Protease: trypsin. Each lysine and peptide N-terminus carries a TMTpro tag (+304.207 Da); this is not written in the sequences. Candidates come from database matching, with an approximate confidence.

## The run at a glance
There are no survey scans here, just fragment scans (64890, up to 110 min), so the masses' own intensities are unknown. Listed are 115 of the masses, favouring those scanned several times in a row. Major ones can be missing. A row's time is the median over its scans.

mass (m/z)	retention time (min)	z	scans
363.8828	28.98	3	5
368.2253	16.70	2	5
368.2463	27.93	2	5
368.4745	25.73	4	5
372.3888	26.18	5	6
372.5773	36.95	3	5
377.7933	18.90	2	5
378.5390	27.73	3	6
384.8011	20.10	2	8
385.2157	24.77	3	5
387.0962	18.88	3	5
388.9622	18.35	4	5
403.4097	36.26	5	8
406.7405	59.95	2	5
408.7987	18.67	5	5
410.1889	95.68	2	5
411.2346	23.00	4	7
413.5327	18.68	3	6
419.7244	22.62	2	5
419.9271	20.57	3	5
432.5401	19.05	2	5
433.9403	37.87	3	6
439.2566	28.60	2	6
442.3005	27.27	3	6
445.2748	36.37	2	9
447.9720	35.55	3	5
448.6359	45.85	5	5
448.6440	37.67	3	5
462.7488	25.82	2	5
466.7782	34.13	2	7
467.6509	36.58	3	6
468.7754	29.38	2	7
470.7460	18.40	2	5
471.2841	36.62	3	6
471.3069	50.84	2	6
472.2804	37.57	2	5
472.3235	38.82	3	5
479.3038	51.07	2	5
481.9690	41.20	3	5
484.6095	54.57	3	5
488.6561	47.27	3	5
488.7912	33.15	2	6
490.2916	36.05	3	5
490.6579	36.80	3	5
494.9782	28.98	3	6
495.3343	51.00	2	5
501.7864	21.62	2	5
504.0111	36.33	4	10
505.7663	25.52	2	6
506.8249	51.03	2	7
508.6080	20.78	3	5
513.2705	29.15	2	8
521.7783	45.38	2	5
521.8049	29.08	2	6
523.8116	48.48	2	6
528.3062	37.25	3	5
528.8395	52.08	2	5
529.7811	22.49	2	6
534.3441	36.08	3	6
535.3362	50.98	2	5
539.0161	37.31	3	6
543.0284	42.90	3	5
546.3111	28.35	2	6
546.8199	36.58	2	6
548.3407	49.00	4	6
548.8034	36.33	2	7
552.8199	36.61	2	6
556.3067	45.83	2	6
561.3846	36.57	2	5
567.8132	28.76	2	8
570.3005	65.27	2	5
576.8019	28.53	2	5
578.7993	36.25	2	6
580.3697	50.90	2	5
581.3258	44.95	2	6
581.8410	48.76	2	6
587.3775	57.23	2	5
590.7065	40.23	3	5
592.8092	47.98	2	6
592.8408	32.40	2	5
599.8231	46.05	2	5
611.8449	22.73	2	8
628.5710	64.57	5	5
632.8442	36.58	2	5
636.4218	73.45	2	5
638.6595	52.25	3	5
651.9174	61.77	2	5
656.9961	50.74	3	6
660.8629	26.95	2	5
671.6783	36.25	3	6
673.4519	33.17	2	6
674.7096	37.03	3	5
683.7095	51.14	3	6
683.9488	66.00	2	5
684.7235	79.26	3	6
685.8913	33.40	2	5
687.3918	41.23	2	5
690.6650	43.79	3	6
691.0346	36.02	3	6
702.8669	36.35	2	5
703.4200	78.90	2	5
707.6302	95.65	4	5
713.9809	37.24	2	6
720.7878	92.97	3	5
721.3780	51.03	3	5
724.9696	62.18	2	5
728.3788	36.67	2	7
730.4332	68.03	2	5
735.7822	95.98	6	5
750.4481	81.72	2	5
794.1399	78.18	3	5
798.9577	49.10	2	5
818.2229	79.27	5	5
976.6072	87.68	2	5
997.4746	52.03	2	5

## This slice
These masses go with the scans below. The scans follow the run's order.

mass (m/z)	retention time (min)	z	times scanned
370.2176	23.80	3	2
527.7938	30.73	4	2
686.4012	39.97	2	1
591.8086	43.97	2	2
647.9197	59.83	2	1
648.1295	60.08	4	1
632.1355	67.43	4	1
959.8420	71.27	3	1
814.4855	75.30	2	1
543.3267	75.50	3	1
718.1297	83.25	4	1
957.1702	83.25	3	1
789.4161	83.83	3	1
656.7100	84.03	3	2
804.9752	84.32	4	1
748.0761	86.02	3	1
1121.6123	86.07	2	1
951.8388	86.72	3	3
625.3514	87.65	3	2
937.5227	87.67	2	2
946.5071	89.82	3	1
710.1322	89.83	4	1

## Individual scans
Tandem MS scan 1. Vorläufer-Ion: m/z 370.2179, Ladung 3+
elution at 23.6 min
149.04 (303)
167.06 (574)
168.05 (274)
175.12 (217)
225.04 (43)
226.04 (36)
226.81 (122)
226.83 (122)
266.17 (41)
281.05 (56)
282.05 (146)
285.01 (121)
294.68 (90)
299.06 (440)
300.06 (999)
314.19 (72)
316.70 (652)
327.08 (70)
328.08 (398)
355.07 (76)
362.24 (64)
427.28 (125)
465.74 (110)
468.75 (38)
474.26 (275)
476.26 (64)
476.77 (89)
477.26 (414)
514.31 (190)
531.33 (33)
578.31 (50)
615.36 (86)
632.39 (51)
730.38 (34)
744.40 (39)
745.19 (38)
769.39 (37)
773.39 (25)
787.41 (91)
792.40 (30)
Suggested sequence: GDTSIRR - 95%
Peak identities: y1+ at 175.12 | y4+ at 531.33 | y4++ at 266.17 | y5+ at 632.39 | y5++ at 316.70 | b1+ at 362.24 | b2+ at 477.26 | b3+ at 578.31 | y2-NH3+ at 314.19 | y3-NH3+ at 427.28 | y4-NH3+ at 514.31 | y5-NH3+ at 615.36 | y6-NH3+ at 730.38

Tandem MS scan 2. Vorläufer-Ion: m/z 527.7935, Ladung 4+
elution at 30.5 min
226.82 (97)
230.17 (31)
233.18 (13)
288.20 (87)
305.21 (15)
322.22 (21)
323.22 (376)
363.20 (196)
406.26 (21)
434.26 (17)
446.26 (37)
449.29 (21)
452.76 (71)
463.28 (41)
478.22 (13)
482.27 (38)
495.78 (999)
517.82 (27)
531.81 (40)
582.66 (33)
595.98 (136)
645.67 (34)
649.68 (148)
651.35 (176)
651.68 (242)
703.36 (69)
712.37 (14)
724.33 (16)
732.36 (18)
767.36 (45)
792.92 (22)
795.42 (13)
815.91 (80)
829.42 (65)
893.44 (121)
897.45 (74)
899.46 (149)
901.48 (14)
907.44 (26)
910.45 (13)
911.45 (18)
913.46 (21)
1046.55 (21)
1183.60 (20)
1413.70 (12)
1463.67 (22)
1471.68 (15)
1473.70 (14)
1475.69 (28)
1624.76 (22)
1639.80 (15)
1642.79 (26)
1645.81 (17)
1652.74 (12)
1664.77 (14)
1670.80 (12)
Suggested sequence: none found

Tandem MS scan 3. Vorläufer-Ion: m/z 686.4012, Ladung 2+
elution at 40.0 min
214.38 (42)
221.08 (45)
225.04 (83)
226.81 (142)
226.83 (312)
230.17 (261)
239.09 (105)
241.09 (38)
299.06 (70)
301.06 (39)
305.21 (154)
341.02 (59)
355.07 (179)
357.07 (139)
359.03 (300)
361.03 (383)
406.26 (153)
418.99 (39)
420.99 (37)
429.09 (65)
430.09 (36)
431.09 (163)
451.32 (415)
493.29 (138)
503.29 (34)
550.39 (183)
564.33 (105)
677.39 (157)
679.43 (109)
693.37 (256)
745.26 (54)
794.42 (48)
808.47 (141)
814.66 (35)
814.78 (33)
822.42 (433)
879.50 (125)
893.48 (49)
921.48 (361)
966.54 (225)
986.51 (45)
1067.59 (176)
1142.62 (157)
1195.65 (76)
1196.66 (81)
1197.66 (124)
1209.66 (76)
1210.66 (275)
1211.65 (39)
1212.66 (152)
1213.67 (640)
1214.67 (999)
Suggested sequence: TSEADIK - 15%; or TSAEDIK - 10%
Peak identities for the leading candidate: y1+ at 451.32 | y3+ at 679.43 | y5+ at 879.50 | y6+ at 966.54 | b1+ at 406.26 | b2+ at 493.29 | b4+ at 693.37 | b6+ at 921.48 | prec-H2O++ at 677.39 | intact tag at 305.21

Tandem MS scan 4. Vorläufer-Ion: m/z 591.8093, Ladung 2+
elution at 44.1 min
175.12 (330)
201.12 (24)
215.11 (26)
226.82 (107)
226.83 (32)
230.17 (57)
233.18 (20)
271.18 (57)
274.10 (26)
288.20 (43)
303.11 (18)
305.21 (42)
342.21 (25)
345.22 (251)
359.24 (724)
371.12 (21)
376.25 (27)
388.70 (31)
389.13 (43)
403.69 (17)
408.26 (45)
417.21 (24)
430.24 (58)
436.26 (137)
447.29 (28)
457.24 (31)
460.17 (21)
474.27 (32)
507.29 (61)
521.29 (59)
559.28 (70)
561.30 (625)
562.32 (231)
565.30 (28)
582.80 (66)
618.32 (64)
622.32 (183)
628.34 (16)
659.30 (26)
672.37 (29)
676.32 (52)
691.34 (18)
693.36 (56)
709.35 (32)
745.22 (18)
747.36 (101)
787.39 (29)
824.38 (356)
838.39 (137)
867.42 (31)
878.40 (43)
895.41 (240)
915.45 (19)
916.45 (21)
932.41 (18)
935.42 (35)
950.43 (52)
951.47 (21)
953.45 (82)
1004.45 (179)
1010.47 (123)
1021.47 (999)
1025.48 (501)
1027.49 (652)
Suggested sequence: MADSDALR - 99%
Peak identities: y1+ at 175.12 | y2+ at 288.20 | y3+ at 359.24 | y4+ at 474.27 | y5+ at 561.30 | y6+ at 676.32 | y7+ at 747.36 | b1+ at 436.26 | b2+ at 507.29 | b3+ at 622.32 | b4+ at 709.35 | b5+ at 824.38 | b6+ at 895.41 | y2-NH3+ at 271.18 | y3-NH3+ at 342.21 | y4-NH3+ at 457.24 | y6-NH3+ at 659.30 | b4-H2O+ at 691.34 | a1+ at 408.26 | a6+ at 867.42 | prec-H2O++ at 582.80 | internal-ADS at 274.10 | internal-ADSD at 389.13 | intact tag at 305.21

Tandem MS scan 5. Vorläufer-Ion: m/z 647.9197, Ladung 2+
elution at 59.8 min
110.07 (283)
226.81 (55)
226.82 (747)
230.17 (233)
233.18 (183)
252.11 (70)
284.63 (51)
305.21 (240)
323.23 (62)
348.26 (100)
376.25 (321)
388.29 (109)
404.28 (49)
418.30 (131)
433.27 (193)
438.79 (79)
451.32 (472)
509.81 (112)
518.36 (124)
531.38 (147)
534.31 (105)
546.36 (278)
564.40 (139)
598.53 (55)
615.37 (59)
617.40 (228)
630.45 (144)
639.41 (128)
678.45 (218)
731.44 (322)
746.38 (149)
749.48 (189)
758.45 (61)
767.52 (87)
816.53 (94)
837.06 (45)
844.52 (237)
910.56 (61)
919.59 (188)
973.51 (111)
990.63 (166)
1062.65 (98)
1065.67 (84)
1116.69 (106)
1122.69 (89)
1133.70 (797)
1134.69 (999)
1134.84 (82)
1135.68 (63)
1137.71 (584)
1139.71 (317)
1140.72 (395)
Suggested sequence: AGLANLK - 85%
Peak identities: y1+ at 451.32 | y2+ at 564.40 | y3+ at 678.45 | y4+ at 749.48 | y6+ at 919.59 | b1+ at 376.25 | b2+ at 433.27 | b3+ at 546.36 | b4+ at 617.40 | b5+ at 731.44 | b6+ at 844.52 | a1+ at 348.26 | a3+ at 518.36 | a6+ at 816.53 | prec-NH3++ at 639.41 | intact tag at 305.21

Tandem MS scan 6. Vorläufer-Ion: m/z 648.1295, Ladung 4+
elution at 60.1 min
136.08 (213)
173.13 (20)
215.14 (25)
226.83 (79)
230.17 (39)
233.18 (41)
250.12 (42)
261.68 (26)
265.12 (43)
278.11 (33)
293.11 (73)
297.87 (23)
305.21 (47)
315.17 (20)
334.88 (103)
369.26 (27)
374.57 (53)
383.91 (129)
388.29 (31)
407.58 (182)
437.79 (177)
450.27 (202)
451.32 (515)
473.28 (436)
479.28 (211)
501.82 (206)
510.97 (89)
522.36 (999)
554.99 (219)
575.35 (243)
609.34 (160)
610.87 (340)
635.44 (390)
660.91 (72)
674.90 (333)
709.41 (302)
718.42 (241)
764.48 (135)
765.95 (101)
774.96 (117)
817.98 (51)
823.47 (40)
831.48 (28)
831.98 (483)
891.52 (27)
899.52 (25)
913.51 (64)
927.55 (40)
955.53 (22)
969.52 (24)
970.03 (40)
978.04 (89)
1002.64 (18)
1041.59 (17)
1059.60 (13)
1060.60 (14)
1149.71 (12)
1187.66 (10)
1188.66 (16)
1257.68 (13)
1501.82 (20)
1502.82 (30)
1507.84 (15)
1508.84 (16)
Suggested sequence: KHQFAQSLNYEIAK - 99%
Peak identities: y1+ at 451.32 | y2+ at 522.36 | y2++ at 261.68 | y3+ at 635.44 | y4+ at 764.48 | y5+ at 927.55 | y6+ at 1041.59 | b1++ at 369.26 | b2++ at 437.79 | b3+ at 1002.64 | b3++ at 501.82 | b3+++ at 334.88 | b4+ at 1149.71 | b4++ at 575.35 | b4+++ at 383.91 | b5++ at 610.87 | b5+++ at 407.58 | b6++ at 674.90 | b6+++ at 450.27 | b7++ at 718.42 | b7+++ at 479.28 | b8++ at 774.96 | b9++ at 831.98 | b9+++ at 554.99 | b10++ at 913.51 | b10+++ at 609.34 | b11++ at 978.04 | b7-H2O++ at 709.41 | b8-H2O++ at 765.95 | b9-NH3++ at 823.47 | b11-NH3++ at 969.52 | internal-NY-CO at 250.12 | internal-YE-CO at 265.12 | internal-NY at 278.11 | internal-YE at 293.11 | internal-SLN at 315.17 | imm Y at 136.08 | intact tag at 305.21 | b11-NH3++ 13C at 970.03

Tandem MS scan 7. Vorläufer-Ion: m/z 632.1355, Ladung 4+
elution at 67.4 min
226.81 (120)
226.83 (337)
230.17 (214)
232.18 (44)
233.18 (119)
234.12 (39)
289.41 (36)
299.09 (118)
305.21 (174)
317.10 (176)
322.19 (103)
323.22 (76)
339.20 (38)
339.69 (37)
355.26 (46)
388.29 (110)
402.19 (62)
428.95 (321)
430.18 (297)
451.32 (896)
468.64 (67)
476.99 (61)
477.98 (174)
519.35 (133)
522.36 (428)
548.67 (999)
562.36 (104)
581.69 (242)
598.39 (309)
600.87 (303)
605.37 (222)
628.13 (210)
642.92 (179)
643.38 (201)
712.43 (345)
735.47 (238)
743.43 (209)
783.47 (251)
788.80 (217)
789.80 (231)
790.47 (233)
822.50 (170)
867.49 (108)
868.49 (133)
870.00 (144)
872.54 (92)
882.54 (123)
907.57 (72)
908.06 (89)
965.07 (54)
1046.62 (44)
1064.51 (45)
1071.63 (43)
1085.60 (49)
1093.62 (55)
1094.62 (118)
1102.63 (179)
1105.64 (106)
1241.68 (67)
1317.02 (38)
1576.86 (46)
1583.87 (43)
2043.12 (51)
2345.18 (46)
Suggested sequence: KKDFPDVANFK - 99%
Peak identities: y1+ at 451.32 | y2+ at 598.39 | y3+ at 712.43 | y4+ at 783.47 | y5+ at 882.54 | y7+ at 1094.62 | y8+ at 1241.68 | b3++ at 642.92 | b3+++ at 428.95 | b4+++ at 477.98 | b6++ at 822.50 | b6+++ at 548.67 | b7+++ at 581.69 | b8+++ at 605.37 | intact tag at 305.21

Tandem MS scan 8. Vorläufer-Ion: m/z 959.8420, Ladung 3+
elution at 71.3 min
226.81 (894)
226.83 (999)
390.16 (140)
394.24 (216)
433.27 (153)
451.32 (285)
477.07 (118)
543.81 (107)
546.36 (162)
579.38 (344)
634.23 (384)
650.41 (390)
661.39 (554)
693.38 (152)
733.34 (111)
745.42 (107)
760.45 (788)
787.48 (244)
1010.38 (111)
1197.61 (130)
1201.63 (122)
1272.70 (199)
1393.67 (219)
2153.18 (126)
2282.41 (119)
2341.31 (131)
Suggested sequence: QLDVPYEEDVIAN[Deamidated]ADIHAQK - 95%
Peak identities: y1+ at 451.32 | y2+ at 579.38 | y3+ at 650.41 | y4+ at 787.48 | y4++ at 394.24 | y7++ at 543.81 | y9+ at 1272.70 | y10++ at 693.38 | b1+ at 433.27 | b2+ at 546.36 | b3+ at 661.39 | b4+ at 760.45 | b9+ at 1393.67 | internal-PYE at 390.16 | internal-PYEED at 634.23

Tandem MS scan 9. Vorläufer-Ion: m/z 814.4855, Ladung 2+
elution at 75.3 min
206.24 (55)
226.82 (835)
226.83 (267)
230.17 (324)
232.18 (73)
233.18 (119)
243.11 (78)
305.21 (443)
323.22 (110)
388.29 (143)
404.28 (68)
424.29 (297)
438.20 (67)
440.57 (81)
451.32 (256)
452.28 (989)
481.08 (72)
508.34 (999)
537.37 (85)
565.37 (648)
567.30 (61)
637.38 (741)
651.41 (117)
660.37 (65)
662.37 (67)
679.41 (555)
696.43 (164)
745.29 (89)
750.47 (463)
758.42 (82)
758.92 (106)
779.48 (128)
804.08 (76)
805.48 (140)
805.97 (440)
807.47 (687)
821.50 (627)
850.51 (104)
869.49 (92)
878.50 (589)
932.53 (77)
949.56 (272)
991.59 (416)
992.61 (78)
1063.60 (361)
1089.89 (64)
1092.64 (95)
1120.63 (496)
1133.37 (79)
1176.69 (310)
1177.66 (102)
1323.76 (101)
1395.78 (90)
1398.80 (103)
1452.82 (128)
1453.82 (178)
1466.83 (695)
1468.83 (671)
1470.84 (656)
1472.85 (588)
Suggested sequence: FLNQALEGK - 99%
Peak identities: y1+ at 451.32 | y2+ at 508.34 | y3+ at 637.38 | y4+ at 750.47 | y5+ at 821.50 | y6+ at 949.56 | y7+ at 1063.60 | y8+ at 1176.69 | b1+ at 452.28 | b2+ at 565.37 | b3+ at 679.41 | b4+ at 807.47 | b5+ at 878.50 | b6+ at 991.59 | b7+ at 1120.63 | b8+ at 1177.66 | y6-NH3+ at 932.53 | a1+ at 424.29 | a2+ at 537.37 | a3+ at 651.41 | a4+ at 779.48 | a5+ at 850.51 | a7+ at 1092.64 | prec-H2O++ at 805.48 | prec-NH3++ at 805.97 | internal-NQ at 243.11 | intact tag at 305.21

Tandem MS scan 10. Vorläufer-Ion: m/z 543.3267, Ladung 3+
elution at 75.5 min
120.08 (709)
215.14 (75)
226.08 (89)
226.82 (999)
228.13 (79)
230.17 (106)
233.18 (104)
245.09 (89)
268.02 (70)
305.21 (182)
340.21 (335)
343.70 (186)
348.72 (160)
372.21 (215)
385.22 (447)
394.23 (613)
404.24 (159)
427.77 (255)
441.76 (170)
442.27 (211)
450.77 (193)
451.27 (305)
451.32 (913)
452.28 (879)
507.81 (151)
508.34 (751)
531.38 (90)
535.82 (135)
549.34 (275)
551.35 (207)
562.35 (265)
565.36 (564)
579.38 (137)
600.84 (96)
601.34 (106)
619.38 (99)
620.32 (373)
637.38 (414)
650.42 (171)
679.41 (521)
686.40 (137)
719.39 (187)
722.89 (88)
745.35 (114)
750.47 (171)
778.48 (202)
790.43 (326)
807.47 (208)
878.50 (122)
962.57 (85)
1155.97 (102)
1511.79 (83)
The same neutral mass as scan 9, in a different charge state and at about the same time. The peaks in common include that scan's b2+, b3+, b4+, b5+, y1+, y2+, y3+ and y4+.
Suggested sequence: FLNQALEGK - 99%
Peak identities: y1+ at 451.32 | y2+ at 508.34 | y3+ at 637.38 | y4+ at 750.47 | b1+ at 452.28 | b2+ at 565.36 | b3+ at 679.41 | b4+ at 807.47 | b5+ at 878.50 | y3-H2O+ at 619.38 | internal-LN at 228.13 | imm F at 120.08 | intact tag at 305.21

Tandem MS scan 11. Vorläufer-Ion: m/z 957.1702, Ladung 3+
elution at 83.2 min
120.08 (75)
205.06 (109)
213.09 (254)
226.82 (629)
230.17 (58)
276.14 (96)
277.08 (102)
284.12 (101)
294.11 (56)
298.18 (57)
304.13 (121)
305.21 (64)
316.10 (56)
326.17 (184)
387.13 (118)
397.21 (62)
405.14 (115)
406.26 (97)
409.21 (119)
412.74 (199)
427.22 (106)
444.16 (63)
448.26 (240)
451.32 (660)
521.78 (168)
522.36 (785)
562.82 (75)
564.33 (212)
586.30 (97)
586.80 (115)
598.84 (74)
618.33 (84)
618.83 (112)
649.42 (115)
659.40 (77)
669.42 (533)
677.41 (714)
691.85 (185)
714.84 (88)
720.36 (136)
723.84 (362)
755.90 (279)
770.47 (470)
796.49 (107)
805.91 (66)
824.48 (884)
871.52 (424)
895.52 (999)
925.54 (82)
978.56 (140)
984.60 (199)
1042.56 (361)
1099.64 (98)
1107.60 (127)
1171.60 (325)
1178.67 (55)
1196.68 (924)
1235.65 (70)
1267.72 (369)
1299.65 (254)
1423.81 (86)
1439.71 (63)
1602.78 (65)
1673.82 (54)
Suggested sequence: TGTLFAM[Oxidation]EQM[Oxidation]GVAPDLTTFAK - 99%
Peak identities: y1+ at 451.32 | y2+ at 522.36 | y3+ at 669.42 | y4+ at 770.47 | y5+ at 871.52 | y6+ at 984.60 | y7+ at 1099.64 | y8+ at 1196.68 | y8++ at 598.84 | y9+ at 1267.72 | y11+ at 1423.81 | b1+ at 406.26 | b3+ at 564.33 | b4+ at 677.41 | b5+ at 824.48 | b6+ at 895.52 | b7+ at 1042.56 | b8+ at 1171.60 | b9+ at 1299.65 | b12+ at 1602.78 | b13+ at 1673.82 | y8-H2O+ at 1178.67 | b4-H2O+ at 659.40 | b7-CH4SO+ at 978.56 | b8-CH4SO+ at 1107.60 | b9-CH4SO+ at 1235.65 | b11-CH4SO+ at 1439.71 | a4+ at 649.42 | a5+ at 796.49 | internal-M[Oxidation]G at 205.06 | internal-PD at 213.09 | internal-M[Oxidation]E at 277.08 | internal-APD at 284.12 | internal-M[Oxidation]GV at 304.13 | internal-PDL at 326.17 | internal-M[Oxidation]EQ-H2O at 387.13 | internal-APDL at 397.21 | internal-M[Oxidation]EQ at 405.14 | internal-PDLT at 427.22 | imm F at 120.08 | intact tag at 305.21

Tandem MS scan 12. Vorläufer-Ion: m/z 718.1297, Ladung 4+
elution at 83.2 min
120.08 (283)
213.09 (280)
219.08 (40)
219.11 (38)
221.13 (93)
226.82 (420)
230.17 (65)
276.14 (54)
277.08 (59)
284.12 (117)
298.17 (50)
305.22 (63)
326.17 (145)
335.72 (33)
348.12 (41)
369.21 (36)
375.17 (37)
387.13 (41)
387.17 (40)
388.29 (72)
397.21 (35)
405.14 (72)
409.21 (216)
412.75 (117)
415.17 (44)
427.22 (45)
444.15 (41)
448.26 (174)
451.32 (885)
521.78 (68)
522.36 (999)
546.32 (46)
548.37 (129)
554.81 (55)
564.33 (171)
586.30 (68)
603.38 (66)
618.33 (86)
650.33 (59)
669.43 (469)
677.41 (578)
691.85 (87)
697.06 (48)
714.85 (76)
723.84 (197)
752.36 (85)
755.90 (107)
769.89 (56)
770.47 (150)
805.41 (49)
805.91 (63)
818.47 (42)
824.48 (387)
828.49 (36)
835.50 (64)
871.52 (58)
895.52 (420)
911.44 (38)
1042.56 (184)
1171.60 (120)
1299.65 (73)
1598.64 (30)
Same neutral mass as scan 11, in a different charge state and at about the same time. The peaks in common include scan 11's b7+, b8+, b9+, y1+, y2+, y3+, y4+ and y5+.
Suggested sequence: TGTLFAM[Oxidation]EQM[Oxidation]GVAPDLTTFAK - 99%
Peak identities: y1+ at 451.32 | y2+ at 522.36 | y3+ at 669.43 | y4+ at 770.47 | y5+ at 871.52 | b3+ at 564.33 | b4+ at 677.41 | b5+ at 824.48 | b6+ at 895.52 | b7+ at 1042.56 | b8+ at 1171.60 | b9+ at 1299.65 | b3-H2O+ at 546.32 | internal-PD at 213.09 | internal-AM[Oxidation] at 219.08 | internal-FA at 219.11 | internal-M[Oxidation]E at 277.08 | internal-APD at 284.12 | internal-PDL at 326.17 | internal-AM[Oxidation]E at 348.12 | internal-M[Oxidation]GVA at 375.17 | internal-M[Oxidation]EQ-H2O at 387.13 | internal-APDL at 397.21 | internal-M[Oxidation]EQ at 405.14 | internal-PDLT at 427.22 | imm F at 120.08 | intact tag at 305.22

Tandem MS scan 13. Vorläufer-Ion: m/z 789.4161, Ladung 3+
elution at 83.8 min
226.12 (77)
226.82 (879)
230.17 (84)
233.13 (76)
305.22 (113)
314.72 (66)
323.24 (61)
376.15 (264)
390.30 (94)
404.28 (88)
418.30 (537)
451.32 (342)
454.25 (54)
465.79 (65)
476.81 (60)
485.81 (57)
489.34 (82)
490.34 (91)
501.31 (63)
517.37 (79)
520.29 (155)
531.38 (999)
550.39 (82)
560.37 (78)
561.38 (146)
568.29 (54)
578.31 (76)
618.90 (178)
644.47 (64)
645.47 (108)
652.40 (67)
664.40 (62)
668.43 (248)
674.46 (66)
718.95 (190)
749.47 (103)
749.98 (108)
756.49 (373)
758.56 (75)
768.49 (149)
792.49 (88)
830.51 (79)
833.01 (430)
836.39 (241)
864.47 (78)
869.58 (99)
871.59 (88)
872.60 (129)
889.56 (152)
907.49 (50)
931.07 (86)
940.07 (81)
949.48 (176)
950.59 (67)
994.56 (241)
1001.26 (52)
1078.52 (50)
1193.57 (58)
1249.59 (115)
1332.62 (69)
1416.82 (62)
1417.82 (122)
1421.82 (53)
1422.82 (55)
Suggested sequence: LLPQITM[Oxidation]GNELSNDMLTR - 99%
Peak identities: y4+ at 520.29 | y7+ at 836.39 | y8+ at 949.48 | y9+ at 1078.52 | y11+ at 1249.59 | b1+ at 418.30 | b2+ at 531.38 | b4+ at 756.49 | b5+ at 869.58 | y12-CH4SO+ at 1332.62 | a1+ at 390.30 | intact tag at 305.22

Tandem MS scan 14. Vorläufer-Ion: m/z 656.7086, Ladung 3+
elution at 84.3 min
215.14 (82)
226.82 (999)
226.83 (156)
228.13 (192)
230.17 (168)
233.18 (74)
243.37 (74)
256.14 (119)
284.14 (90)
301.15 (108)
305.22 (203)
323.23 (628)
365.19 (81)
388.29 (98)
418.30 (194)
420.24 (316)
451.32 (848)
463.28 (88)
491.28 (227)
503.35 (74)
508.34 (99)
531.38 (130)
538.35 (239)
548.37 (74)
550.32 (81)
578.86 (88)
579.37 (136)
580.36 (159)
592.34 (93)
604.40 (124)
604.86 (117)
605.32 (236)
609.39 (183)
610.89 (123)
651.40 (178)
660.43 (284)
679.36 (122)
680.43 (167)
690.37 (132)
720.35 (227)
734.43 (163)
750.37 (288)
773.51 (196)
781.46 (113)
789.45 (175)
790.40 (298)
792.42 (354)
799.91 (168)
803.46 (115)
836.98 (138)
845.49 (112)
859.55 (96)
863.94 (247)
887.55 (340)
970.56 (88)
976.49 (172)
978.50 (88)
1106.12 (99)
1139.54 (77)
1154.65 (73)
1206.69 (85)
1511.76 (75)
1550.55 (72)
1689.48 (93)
Suggested sequence: LIEINPWM[Oxidation]AEK - 98%
Peak identities: y1+ at 451.32 | y2+ at 580.36 | y3+ at 651.40 | b1+ at 418.30 | b2+ at 531.38 | b3+ at 660.43 | b4+ at 773.51 | b5+ at 887.55 | y4-CH4SO+ at 734.43 | intact tag at 305.22

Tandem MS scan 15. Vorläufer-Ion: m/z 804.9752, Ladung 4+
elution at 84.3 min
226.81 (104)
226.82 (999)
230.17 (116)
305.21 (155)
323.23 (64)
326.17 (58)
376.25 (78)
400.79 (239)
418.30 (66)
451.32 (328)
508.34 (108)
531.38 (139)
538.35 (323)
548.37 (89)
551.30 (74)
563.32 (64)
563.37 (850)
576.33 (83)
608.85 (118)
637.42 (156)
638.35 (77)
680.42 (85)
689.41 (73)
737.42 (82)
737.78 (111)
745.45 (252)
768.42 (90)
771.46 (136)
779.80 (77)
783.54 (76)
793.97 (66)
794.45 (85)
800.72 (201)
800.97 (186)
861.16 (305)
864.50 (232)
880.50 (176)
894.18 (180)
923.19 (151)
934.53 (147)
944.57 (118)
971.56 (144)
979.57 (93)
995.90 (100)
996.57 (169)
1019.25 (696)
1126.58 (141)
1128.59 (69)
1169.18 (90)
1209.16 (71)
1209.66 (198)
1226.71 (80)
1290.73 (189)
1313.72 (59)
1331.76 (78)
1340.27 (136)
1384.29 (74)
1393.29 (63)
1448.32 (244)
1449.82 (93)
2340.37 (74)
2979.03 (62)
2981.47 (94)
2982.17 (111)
Suggested sequence: LLIRPLDVTSEADRIQLVNEVSK - 99%
Peak identities: y1+ at 451.32 | y2+ at 538.35 | y3+ at 637.42 | y5+ at 880.50 | y6+ at 979.57 | y10++ at 745.45 | y19++ at 1209.16 | b1+ at 418.30 | b2+ at 531.38 | b4++ at 400.79 | b7++ at 563.37 | b11++ at 771.46 | b13++ at 864.50 | b18++ at 1169.18 | b18+++ at 779.80 | b20++ at 1290.73 | b21++ at 1340.27 | y11-H2O++ at 793.97 | y11-NH3++ at 794.45 | b4-NH3+ at 783.54 | b21-NH3++ at 1331.76 | prec-NH3++++ at 800.72 | internal-PLD at 326.17 | intact tag at 305.21 | prec-NH3++++ 13C at 800.97 | y19++ 13C at 1209.66

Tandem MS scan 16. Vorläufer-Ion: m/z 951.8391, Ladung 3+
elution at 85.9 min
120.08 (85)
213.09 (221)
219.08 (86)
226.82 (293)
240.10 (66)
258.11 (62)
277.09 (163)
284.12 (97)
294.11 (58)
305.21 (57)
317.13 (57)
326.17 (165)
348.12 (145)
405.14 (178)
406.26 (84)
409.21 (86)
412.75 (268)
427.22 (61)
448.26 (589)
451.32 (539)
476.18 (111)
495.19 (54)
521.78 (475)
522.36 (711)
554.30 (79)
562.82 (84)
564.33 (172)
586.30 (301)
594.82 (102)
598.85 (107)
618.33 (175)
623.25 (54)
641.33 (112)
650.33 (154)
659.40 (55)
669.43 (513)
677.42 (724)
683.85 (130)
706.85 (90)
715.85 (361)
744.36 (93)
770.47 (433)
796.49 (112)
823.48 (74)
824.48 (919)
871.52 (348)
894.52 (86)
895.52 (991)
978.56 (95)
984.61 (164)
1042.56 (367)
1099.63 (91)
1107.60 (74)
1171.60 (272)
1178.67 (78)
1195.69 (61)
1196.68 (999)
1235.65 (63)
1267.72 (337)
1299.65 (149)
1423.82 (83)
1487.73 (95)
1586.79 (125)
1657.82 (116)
Compared with scan 11, the neutral mass is about 15.99 Da lighter. Shared peaks include that scan's y4+, y5+, y6+, y7+, y8+, y8++, y9+ and y11+. Shifted by that mass: that scan's b12+ to 1586.79, b13+ to 1657.82.
Suggested sequence: TGTLFAM[Oxidation]EQMGVAPDLTTFAK - 99%
Peak identities: y1+ at 451.32 | y2+ at 522.36 | y3+ at 669.43 | y4+ at 770.47 | y5+ at 871.52 | y6+ at 984.61 | y7+ at 1099.63 | y8+ at 1196.68 | y8++ at 598.85 | y9+ at 1267.72 | y11+ at 1423.82 | b1+ at 406.26 | b3+ at 564.33 | b4+ at 677.42 | b5+ at 824.48 | b6+ at 895.52 | b7+ at 1042.56 | b8+ at 1171.60 | b9+ at 1299.65 | b11+ at 1487.73 | b12+ at 1586.79 | b13+ at 1657.82 | y8-H2O+ at 1178.67 | b4-H2O+ at 659.40 | b7-CH4SO+ at 978.56 | b8-CH4SO+ at 1107.60 | b9-CH4SO+ at 1235.65 | a5+ at 796.49 | internal-PD at 213.09 | internal-AM[Oxidation] at 219.08 | internal-EQ-H2O at 240.10 | internal-EQ at 258.11 | internal-M[Oxidation]E at 277.09 | internal-APD at 284.12 | internal-QMG at 317.13 | internal-PDL at 326.17 | internal-AM[Oxidation]E at 348.12 | internal-M[Oxidation]EQ at 405.14 | internal-PDLT at 427.22 | internal-AM[Oxidation]EQ at 476.18 | internal-FAM[Oxidation]E at 495.19 | imm F at 120.08 | intact tag at 305.21

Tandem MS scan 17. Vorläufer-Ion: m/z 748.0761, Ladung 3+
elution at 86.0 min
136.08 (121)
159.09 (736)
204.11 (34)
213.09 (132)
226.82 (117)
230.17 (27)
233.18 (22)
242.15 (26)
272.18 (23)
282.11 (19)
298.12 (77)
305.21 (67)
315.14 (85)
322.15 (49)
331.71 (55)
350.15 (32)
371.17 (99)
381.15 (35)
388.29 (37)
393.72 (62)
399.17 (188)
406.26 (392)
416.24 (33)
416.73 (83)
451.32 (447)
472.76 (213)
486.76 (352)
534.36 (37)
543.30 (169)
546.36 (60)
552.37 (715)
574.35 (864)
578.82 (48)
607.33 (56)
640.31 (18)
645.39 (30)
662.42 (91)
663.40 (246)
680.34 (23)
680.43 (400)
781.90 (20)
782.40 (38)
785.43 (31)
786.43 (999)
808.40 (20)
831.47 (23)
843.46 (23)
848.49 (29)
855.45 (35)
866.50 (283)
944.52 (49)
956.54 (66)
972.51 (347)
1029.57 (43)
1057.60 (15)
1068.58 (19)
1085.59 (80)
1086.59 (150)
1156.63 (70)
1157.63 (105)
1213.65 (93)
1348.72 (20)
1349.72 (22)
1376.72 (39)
Suggested sequence: TPAPDWLAGYWQTK - 99%
Peak identities: y1+ at 451.32 | y2+ at 552.37 | y3+ at 680.43 | y4+ at 866.50 | y5+ at 1029.57 | y6+ at 1086.59 | y7+ at 1157.63 | b1+ at 406.26 | b3+ at 574.35 | b5+ at 786.43 | b6+ at 972.51 | b7+ at 1085.59 | b8+ at 1156.63 | b9+ at 1213.65 | b10+ at 1376.72 | y2-H2O+ at 534.36 | y3-H2O+ at 662.42 | y3-NH3+ at 663.40 | y3-H2O++ at 331.71 | y4-H2O+ at 848.49 | y6-H2O+ at 1068.58 | a3+ at 546.36 | a6+ at 944.52 | a7+ at 1057.60 | a10+ at 1348.72 | internal-PD at 213.09 | internal-LAG at 242.15 | internal-WQ at 315.14 | internal-YW-CO at 322.15 | internal-YW at 350.15 | internal-PDW at 399.17 | internal-PDWLAG at 640.31 | internal-PAPDWL at 680.34 | imm Y at 136.08 | imm W at 159.09 | intact tag at 305.21 | a10+ 13C at 1349.72

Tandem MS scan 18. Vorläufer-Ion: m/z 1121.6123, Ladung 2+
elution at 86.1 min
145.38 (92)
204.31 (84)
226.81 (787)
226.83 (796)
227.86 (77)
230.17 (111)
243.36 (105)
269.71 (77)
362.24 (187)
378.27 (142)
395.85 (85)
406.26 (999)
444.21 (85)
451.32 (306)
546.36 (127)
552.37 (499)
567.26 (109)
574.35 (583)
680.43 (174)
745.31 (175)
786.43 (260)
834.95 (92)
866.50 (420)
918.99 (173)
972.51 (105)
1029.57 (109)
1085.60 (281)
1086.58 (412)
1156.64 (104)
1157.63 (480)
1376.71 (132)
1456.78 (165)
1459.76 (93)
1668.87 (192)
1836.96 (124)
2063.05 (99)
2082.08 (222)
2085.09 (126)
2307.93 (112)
The same neutral mass as scan 17, in a different charge state and at about the same time. Shared peaks include that scan's b10+, y1+, y2+, y3+, y4+, y5+, y6+ and y7+.
Suggested sequence: TPAPDWLAGYWQTK - 99%
Peak identities: y1+ at 451.32 | y2+ at 552.37 | y3+ at 680.43 | y4+ at 866.50 | y5+ at 1029.57 | y6+ at 1086.58 | y7+ at 1157.63 | y9+ at 1456.78 | y11+ at 1668.87 | y11++ at 834.95 | y13+ at 1836.96 | y13++ at 918.99 | b1+ at 406.26 | b3+ at 574.35 | b5+ at 786.43 | b6+ at 972.51 | b7+ at 1085.60 | b8+ at 1156.64 | b10+ at 1376.71 | a1+ at 378.27 | a3+ at 546.36 | internal-PAPDW at 567.26

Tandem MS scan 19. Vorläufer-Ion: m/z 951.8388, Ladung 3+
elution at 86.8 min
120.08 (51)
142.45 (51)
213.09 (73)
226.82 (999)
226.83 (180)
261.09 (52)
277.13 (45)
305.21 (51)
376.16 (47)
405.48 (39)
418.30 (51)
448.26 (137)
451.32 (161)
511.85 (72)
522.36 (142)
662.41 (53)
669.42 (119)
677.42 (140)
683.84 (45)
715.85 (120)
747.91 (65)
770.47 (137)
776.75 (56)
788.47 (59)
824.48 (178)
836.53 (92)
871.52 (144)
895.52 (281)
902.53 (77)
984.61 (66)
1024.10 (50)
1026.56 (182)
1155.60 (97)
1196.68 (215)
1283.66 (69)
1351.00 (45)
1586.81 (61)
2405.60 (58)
The same precursor as scan 16. A modification may sit on another residue here, which would move the fragments between the two sites. Shared peaks include scan 16's b12+, y1+, y2+, y3+, y4+, y5+, y6+ and y8+.
Suggested sequence: TGTLFAMEQM[Oxidation]GVAPDLTTFAK - 99%
Peak identities: y1+ at 451.32 | y2+ at 522.36 | y3+ at 669.42 | y4+ at 770.47 | y5+ at 871.52 | y6+ at 984.61 | y8+ at 1196.68 | b4+ at 677.42 | b5+ at 824.48 | b6+ at 895.52 | b7+ at 1026.56 | b8+ at 1155.60 | b9+ at 1283.66 | b12+ at 1586.81 | internal-PD at 213.09 | internal-ME at 261.09 | imm F at 120.08 | intact tag at 305.21

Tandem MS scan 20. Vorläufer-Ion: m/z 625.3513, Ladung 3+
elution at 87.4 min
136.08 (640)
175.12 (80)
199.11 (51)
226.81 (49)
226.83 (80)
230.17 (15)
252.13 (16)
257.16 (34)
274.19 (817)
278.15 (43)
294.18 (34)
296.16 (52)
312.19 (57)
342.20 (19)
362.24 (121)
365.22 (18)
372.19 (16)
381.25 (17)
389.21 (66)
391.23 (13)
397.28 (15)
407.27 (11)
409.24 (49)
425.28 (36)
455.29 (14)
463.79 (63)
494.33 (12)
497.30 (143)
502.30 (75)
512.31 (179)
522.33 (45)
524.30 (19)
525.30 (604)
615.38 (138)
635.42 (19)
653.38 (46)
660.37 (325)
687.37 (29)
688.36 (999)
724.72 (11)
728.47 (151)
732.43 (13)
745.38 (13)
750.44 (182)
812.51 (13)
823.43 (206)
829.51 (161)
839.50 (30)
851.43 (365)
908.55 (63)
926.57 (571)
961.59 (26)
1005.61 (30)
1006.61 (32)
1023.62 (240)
Suggested sequence: GYYYPPTLLLDVR - 99%
Peak identities: y1+ at 175.12 | y2+ at 274.19 | y3+ at 389.21 | y4+ at 502.30 | y5+ at 615.38 | y6+ at 728.47 | y7+ at 829.51 | y8+ at 926.57 | y8++ at 463.79 | y9+ at 1023.62 | y9++ at 512.31 | b1+ at 362.24 | b2+ at 525.30 | b3+ at 688.36 | b4+ at 851.43 | y2-NH3+ at 257.16 | y3-NH3+ at 372.19 | y8-H2O+ at 908.55 | y9-H2O+ at 1005.61 | a2+ at 497.30 | a3+ at 660.37 | a4+ at 823.43 | internal-PT at 199.11 | internal-PPT-H2O at 278.15 | internal-PTL-H2O at 294.18 | internal-PPT at 296.16 | internal-PTL at 312.19 | internal-LLD at 342.20 | internal-PPTL at 409.24 | internal-PTLL at 425.28 | internal-LLLD at 455.29 | internal-PPTLL at 522.33 | internal-PTLLLD at 653.38 | imm Y at 136.08 | y9-H2O+ 13C at 1006.61

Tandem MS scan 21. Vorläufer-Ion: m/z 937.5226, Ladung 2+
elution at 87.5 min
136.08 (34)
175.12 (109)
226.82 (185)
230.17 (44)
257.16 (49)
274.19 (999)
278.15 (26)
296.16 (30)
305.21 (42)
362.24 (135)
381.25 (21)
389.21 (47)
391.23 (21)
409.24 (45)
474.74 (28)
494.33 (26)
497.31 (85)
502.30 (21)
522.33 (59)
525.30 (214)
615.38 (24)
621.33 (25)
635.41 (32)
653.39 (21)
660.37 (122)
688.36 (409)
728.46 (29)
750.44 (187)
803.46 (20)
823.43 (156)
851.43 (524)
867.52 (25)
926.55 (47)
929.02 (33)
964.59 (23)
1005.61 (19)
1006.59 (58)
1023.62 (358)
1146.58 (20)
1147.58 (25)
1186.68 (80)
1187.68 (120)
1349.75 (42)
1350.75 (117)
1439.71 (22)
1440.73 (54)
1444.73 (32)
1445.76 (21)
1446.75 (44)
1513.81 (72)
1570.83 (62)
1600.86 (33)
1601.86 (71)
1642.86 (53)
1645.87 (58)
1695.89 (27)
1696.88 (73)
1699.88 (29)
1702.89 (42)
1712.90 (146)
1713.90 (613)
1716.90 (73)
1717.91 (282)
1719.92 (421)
Same neutral mass as scan 20, at another charge and at about the same time. Recurring here: that scan's b4+, y1+, y2+, y3+, y4+, y5+, y6+ and y9+.
Suggested sequence: GYYYPPTLLLDVR - 99%
Peak identities: y1+ at 175.12 | y2+ at 274.19 | y3+ at 389.21 | y4+ at 502.30 | y5+ at 615.38 | y6+ at 728.46 | y9+ at 1023.62 | y10+ at 1186.68 | y11+ at 1349.75 | b1+ at 362.24 | b2+ at 525.30 | b3+ at 688.36 | b4+ at 851.43 | b7+ at 1146.58 | b11+ at 1600.86 | y2-NH3+ at 257.16 | y9-H2O+ at 1005.61 | y9-NH3+ at 1006.59 | a2+ at 497.31 | a3+ at 660.37 | a4+ at 823.43 | prec-NH3++ at 929.02 | internal-PPT-H2O at 278.15 | internal-PPT at 296.16 | internal-PPTL at 409.24 | internal-PPTLL at 522.33 | internal-PPTLLL at 635.41 | internal-PTLLLD at 653.39 | imm Y at 136.08 | intact tag at 305.21 | b7+ 13C at 1147.58

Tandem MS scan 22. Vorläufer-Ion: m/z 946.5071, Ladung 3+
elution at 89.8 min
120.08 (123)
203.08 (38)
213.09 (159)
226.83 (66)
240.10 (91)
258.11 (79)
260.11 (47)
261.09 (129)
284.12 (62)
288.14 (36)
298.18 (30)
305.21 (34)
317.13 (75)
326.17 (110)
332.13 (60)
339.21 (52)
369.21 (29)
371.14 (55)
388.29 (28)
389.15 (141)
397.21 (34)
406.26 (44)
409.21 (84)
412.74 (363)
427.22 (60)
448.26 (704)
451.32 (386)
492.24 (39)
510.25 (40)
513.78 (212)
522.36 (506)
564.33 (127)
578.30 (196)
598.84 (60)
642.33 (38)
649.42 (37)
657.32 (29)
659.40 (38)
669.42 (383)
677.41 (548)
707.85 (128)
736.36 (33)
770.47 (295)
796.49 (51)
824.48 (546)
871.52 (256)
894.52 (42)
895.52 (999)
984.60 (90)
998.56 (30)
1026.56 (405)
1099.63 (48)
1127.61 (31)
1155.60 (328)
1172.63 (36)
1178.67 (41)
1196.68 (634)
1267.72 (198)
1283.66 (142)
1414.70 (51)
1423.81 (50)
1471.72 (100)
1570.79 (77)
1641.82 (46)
Against scan 19, this peptide measures about 16.00 Da lighter. Recurring here: that scan's b9+, y1+, y2+, y3+, y4+, y5+, y6+ and y8+. Moved by the same mass: that scan's b12+ to 1570.79.
Suggested sequence: TGTLFAMEQMGVAPDLTTFAK - 99%
Peak identities: y1+ at 451.32 | y2+ at 522.36 | y3+ at 669.42 | y4+ at 770.47 | y5+ at 871.52 | y6+ at 984.60 | y7+ at 1099.63 | y8+ at 1196.68 | y8++ at 598.84 | y9+ at 1267.72 | y11+ at 1423.81 | b1+ at 406.26 | b3+ at 564.33 | b4+ at 677.41 | b5+ at 824.48 | b6+ at 895.52 | b7+ at 1026.56 | b8+ at 1155.60 | b9+ at 1283.66 | b10+ at 1414.70 | b11+ at 1471.72 | b12+ at 1570.79 | b13+ at 1641.82 | y8-H2O+ at 1178.67 | b4-H2O+ at 659.40 | a4+ at 649.42 | a5+ at 796.49 | a7+ at 998.56 | a8+ at 1127.61 | internal-AM at 203.08 | internal-PD at 213.09 | internal-EQ-H2O at 240.10 | internal-EQ at 258.11 | internal-QM at 260.11 | internal-ME at 261.09 | internal-APD at 284.12 | internal-MGV at 288.14 | internal-QMG at 317.13 | internal-PDL at 326.17 | internal-AME at 332.13 | internal-MEQ-H2O at 371.14 | internal-MEQ at 389.15 | internal-APDL at 397.21 | internal-PDLT at 427.22 | imm F at 120.08 | intact tag at 305.21

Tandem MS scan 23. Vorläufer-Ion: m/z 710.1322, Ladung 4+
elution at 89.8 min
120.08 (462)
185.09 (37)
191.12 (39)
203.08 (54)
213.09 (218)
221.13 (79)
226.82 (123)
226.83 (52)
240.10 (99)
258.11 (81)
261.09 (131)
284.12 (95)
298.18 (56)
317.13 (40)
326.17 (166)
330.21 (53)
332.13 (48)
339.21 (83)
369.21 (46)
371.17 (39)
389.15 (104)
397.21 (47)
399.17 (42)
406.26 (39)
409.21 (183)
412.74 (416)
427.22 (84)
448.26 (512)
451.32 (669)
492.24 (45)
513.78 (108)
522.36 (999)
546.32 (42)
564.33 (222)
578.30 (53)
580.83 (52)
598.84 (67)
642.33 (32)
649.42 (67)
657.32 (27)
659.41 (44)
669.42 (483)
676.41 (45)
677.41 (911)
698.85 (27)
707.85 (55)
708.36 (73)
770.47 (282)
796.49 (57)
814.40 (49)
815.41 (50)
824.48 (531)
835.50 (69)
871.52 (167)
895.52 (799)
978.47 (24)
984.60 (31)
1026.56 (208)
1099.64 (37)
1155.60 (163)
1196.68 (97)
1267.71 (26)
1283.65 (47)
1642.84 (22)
The same neutral mass as scan 22, at another charge and at about the same time. Shared peaks include that scan's y2+, y3+, y4+, y5+, y6+, y8+, y8++ and y9+.
Suggested sequence: TGTLFAMEQMGVAPDLTTFAK - 99%
Peak identities: y1+ at 451.32 | y2+ at 522.36 | y3+ at 669.42 | y4+ at 770.47 | y5+ at 871.52 | y6+ at 984.60 | y8+ at 1196.68 | y8++ at 598.84 | y9+ at 1267.71 | b1+ at 406.26 | b3+ at 564.33 | b4+ at 677.41 | b5+ at 824.48 | b6+ at 895.52 | b7+ at 1026.56 | b8+ at 1155.60 | b9+ at 1283.65 | b3-H2O+ at 546.32 | b4-H2O+ at 659.41 | a4+ at 649.42 | a5+ at 796.49 | internal-PD-CO at 185.09 | internal-AM at 203.08 | internal-PD at 213.09 | internal-EQ-H2O at 240.10 | internal-EQ at 258.11 | internal-ME at 261.09 | internal-APD at 284.12 | internal-QMG at 317.13 | internal-PDL at 326.17 | internal-AME at 332.13 | internal-MEQ at 389.15 | internal-APDL at 397.21 | internal-PDLT at 427.22 | imm F at 120.08

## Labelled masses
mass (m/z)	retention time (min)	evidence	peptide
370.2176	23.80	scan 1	GDTSIRR
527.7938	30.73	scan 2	unassigned
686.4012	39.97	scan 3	TSEADIK (only a guess)
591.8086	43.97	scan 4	MADSDALR
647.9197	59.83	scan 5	AGLANLK
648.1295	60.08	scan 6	KHQFAQSLNYEIAK
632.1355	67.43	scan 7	KKDFPDVANFK
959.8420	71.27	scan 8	QLDVPYEEDVIAN[Deamidated]ADIHAQK
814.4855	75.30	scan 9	FLNQALEGK
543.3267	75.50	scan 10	FLNQALEGK
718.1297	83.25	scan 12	TGTLFAM[Oxidation]EQM[Oxidation]GVAPDLTTFAK
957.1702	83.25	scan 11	TGTLFAM[Oxidation]EQM[Oxidation]GVAPDLTTFAK
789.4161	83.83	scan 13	LLPQITM[Oxidation]GNELSNDMLTR
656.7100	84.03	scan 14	LIEINPWM[Oxidation]AEK
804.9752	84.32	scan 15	LLIRPLDVTSEADRIQLVNEVSK
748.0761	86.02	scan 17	TPAPDWLAGYWQTK
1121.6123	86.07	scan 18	TPAPDWLAGYWQTK
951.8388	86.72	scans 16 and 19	TGTLFAM[Oxidation]EQMGVAPDLTTFAK
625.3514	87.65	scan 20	GYYYPPTLLLDVR
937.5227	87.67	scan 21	GYYYPPTLLLDVR
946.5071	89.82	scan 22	TGTLFAMEQMGVAPDLTTFAK
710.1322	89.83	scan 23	TGTLFAMEQMGVAPDLTTFAK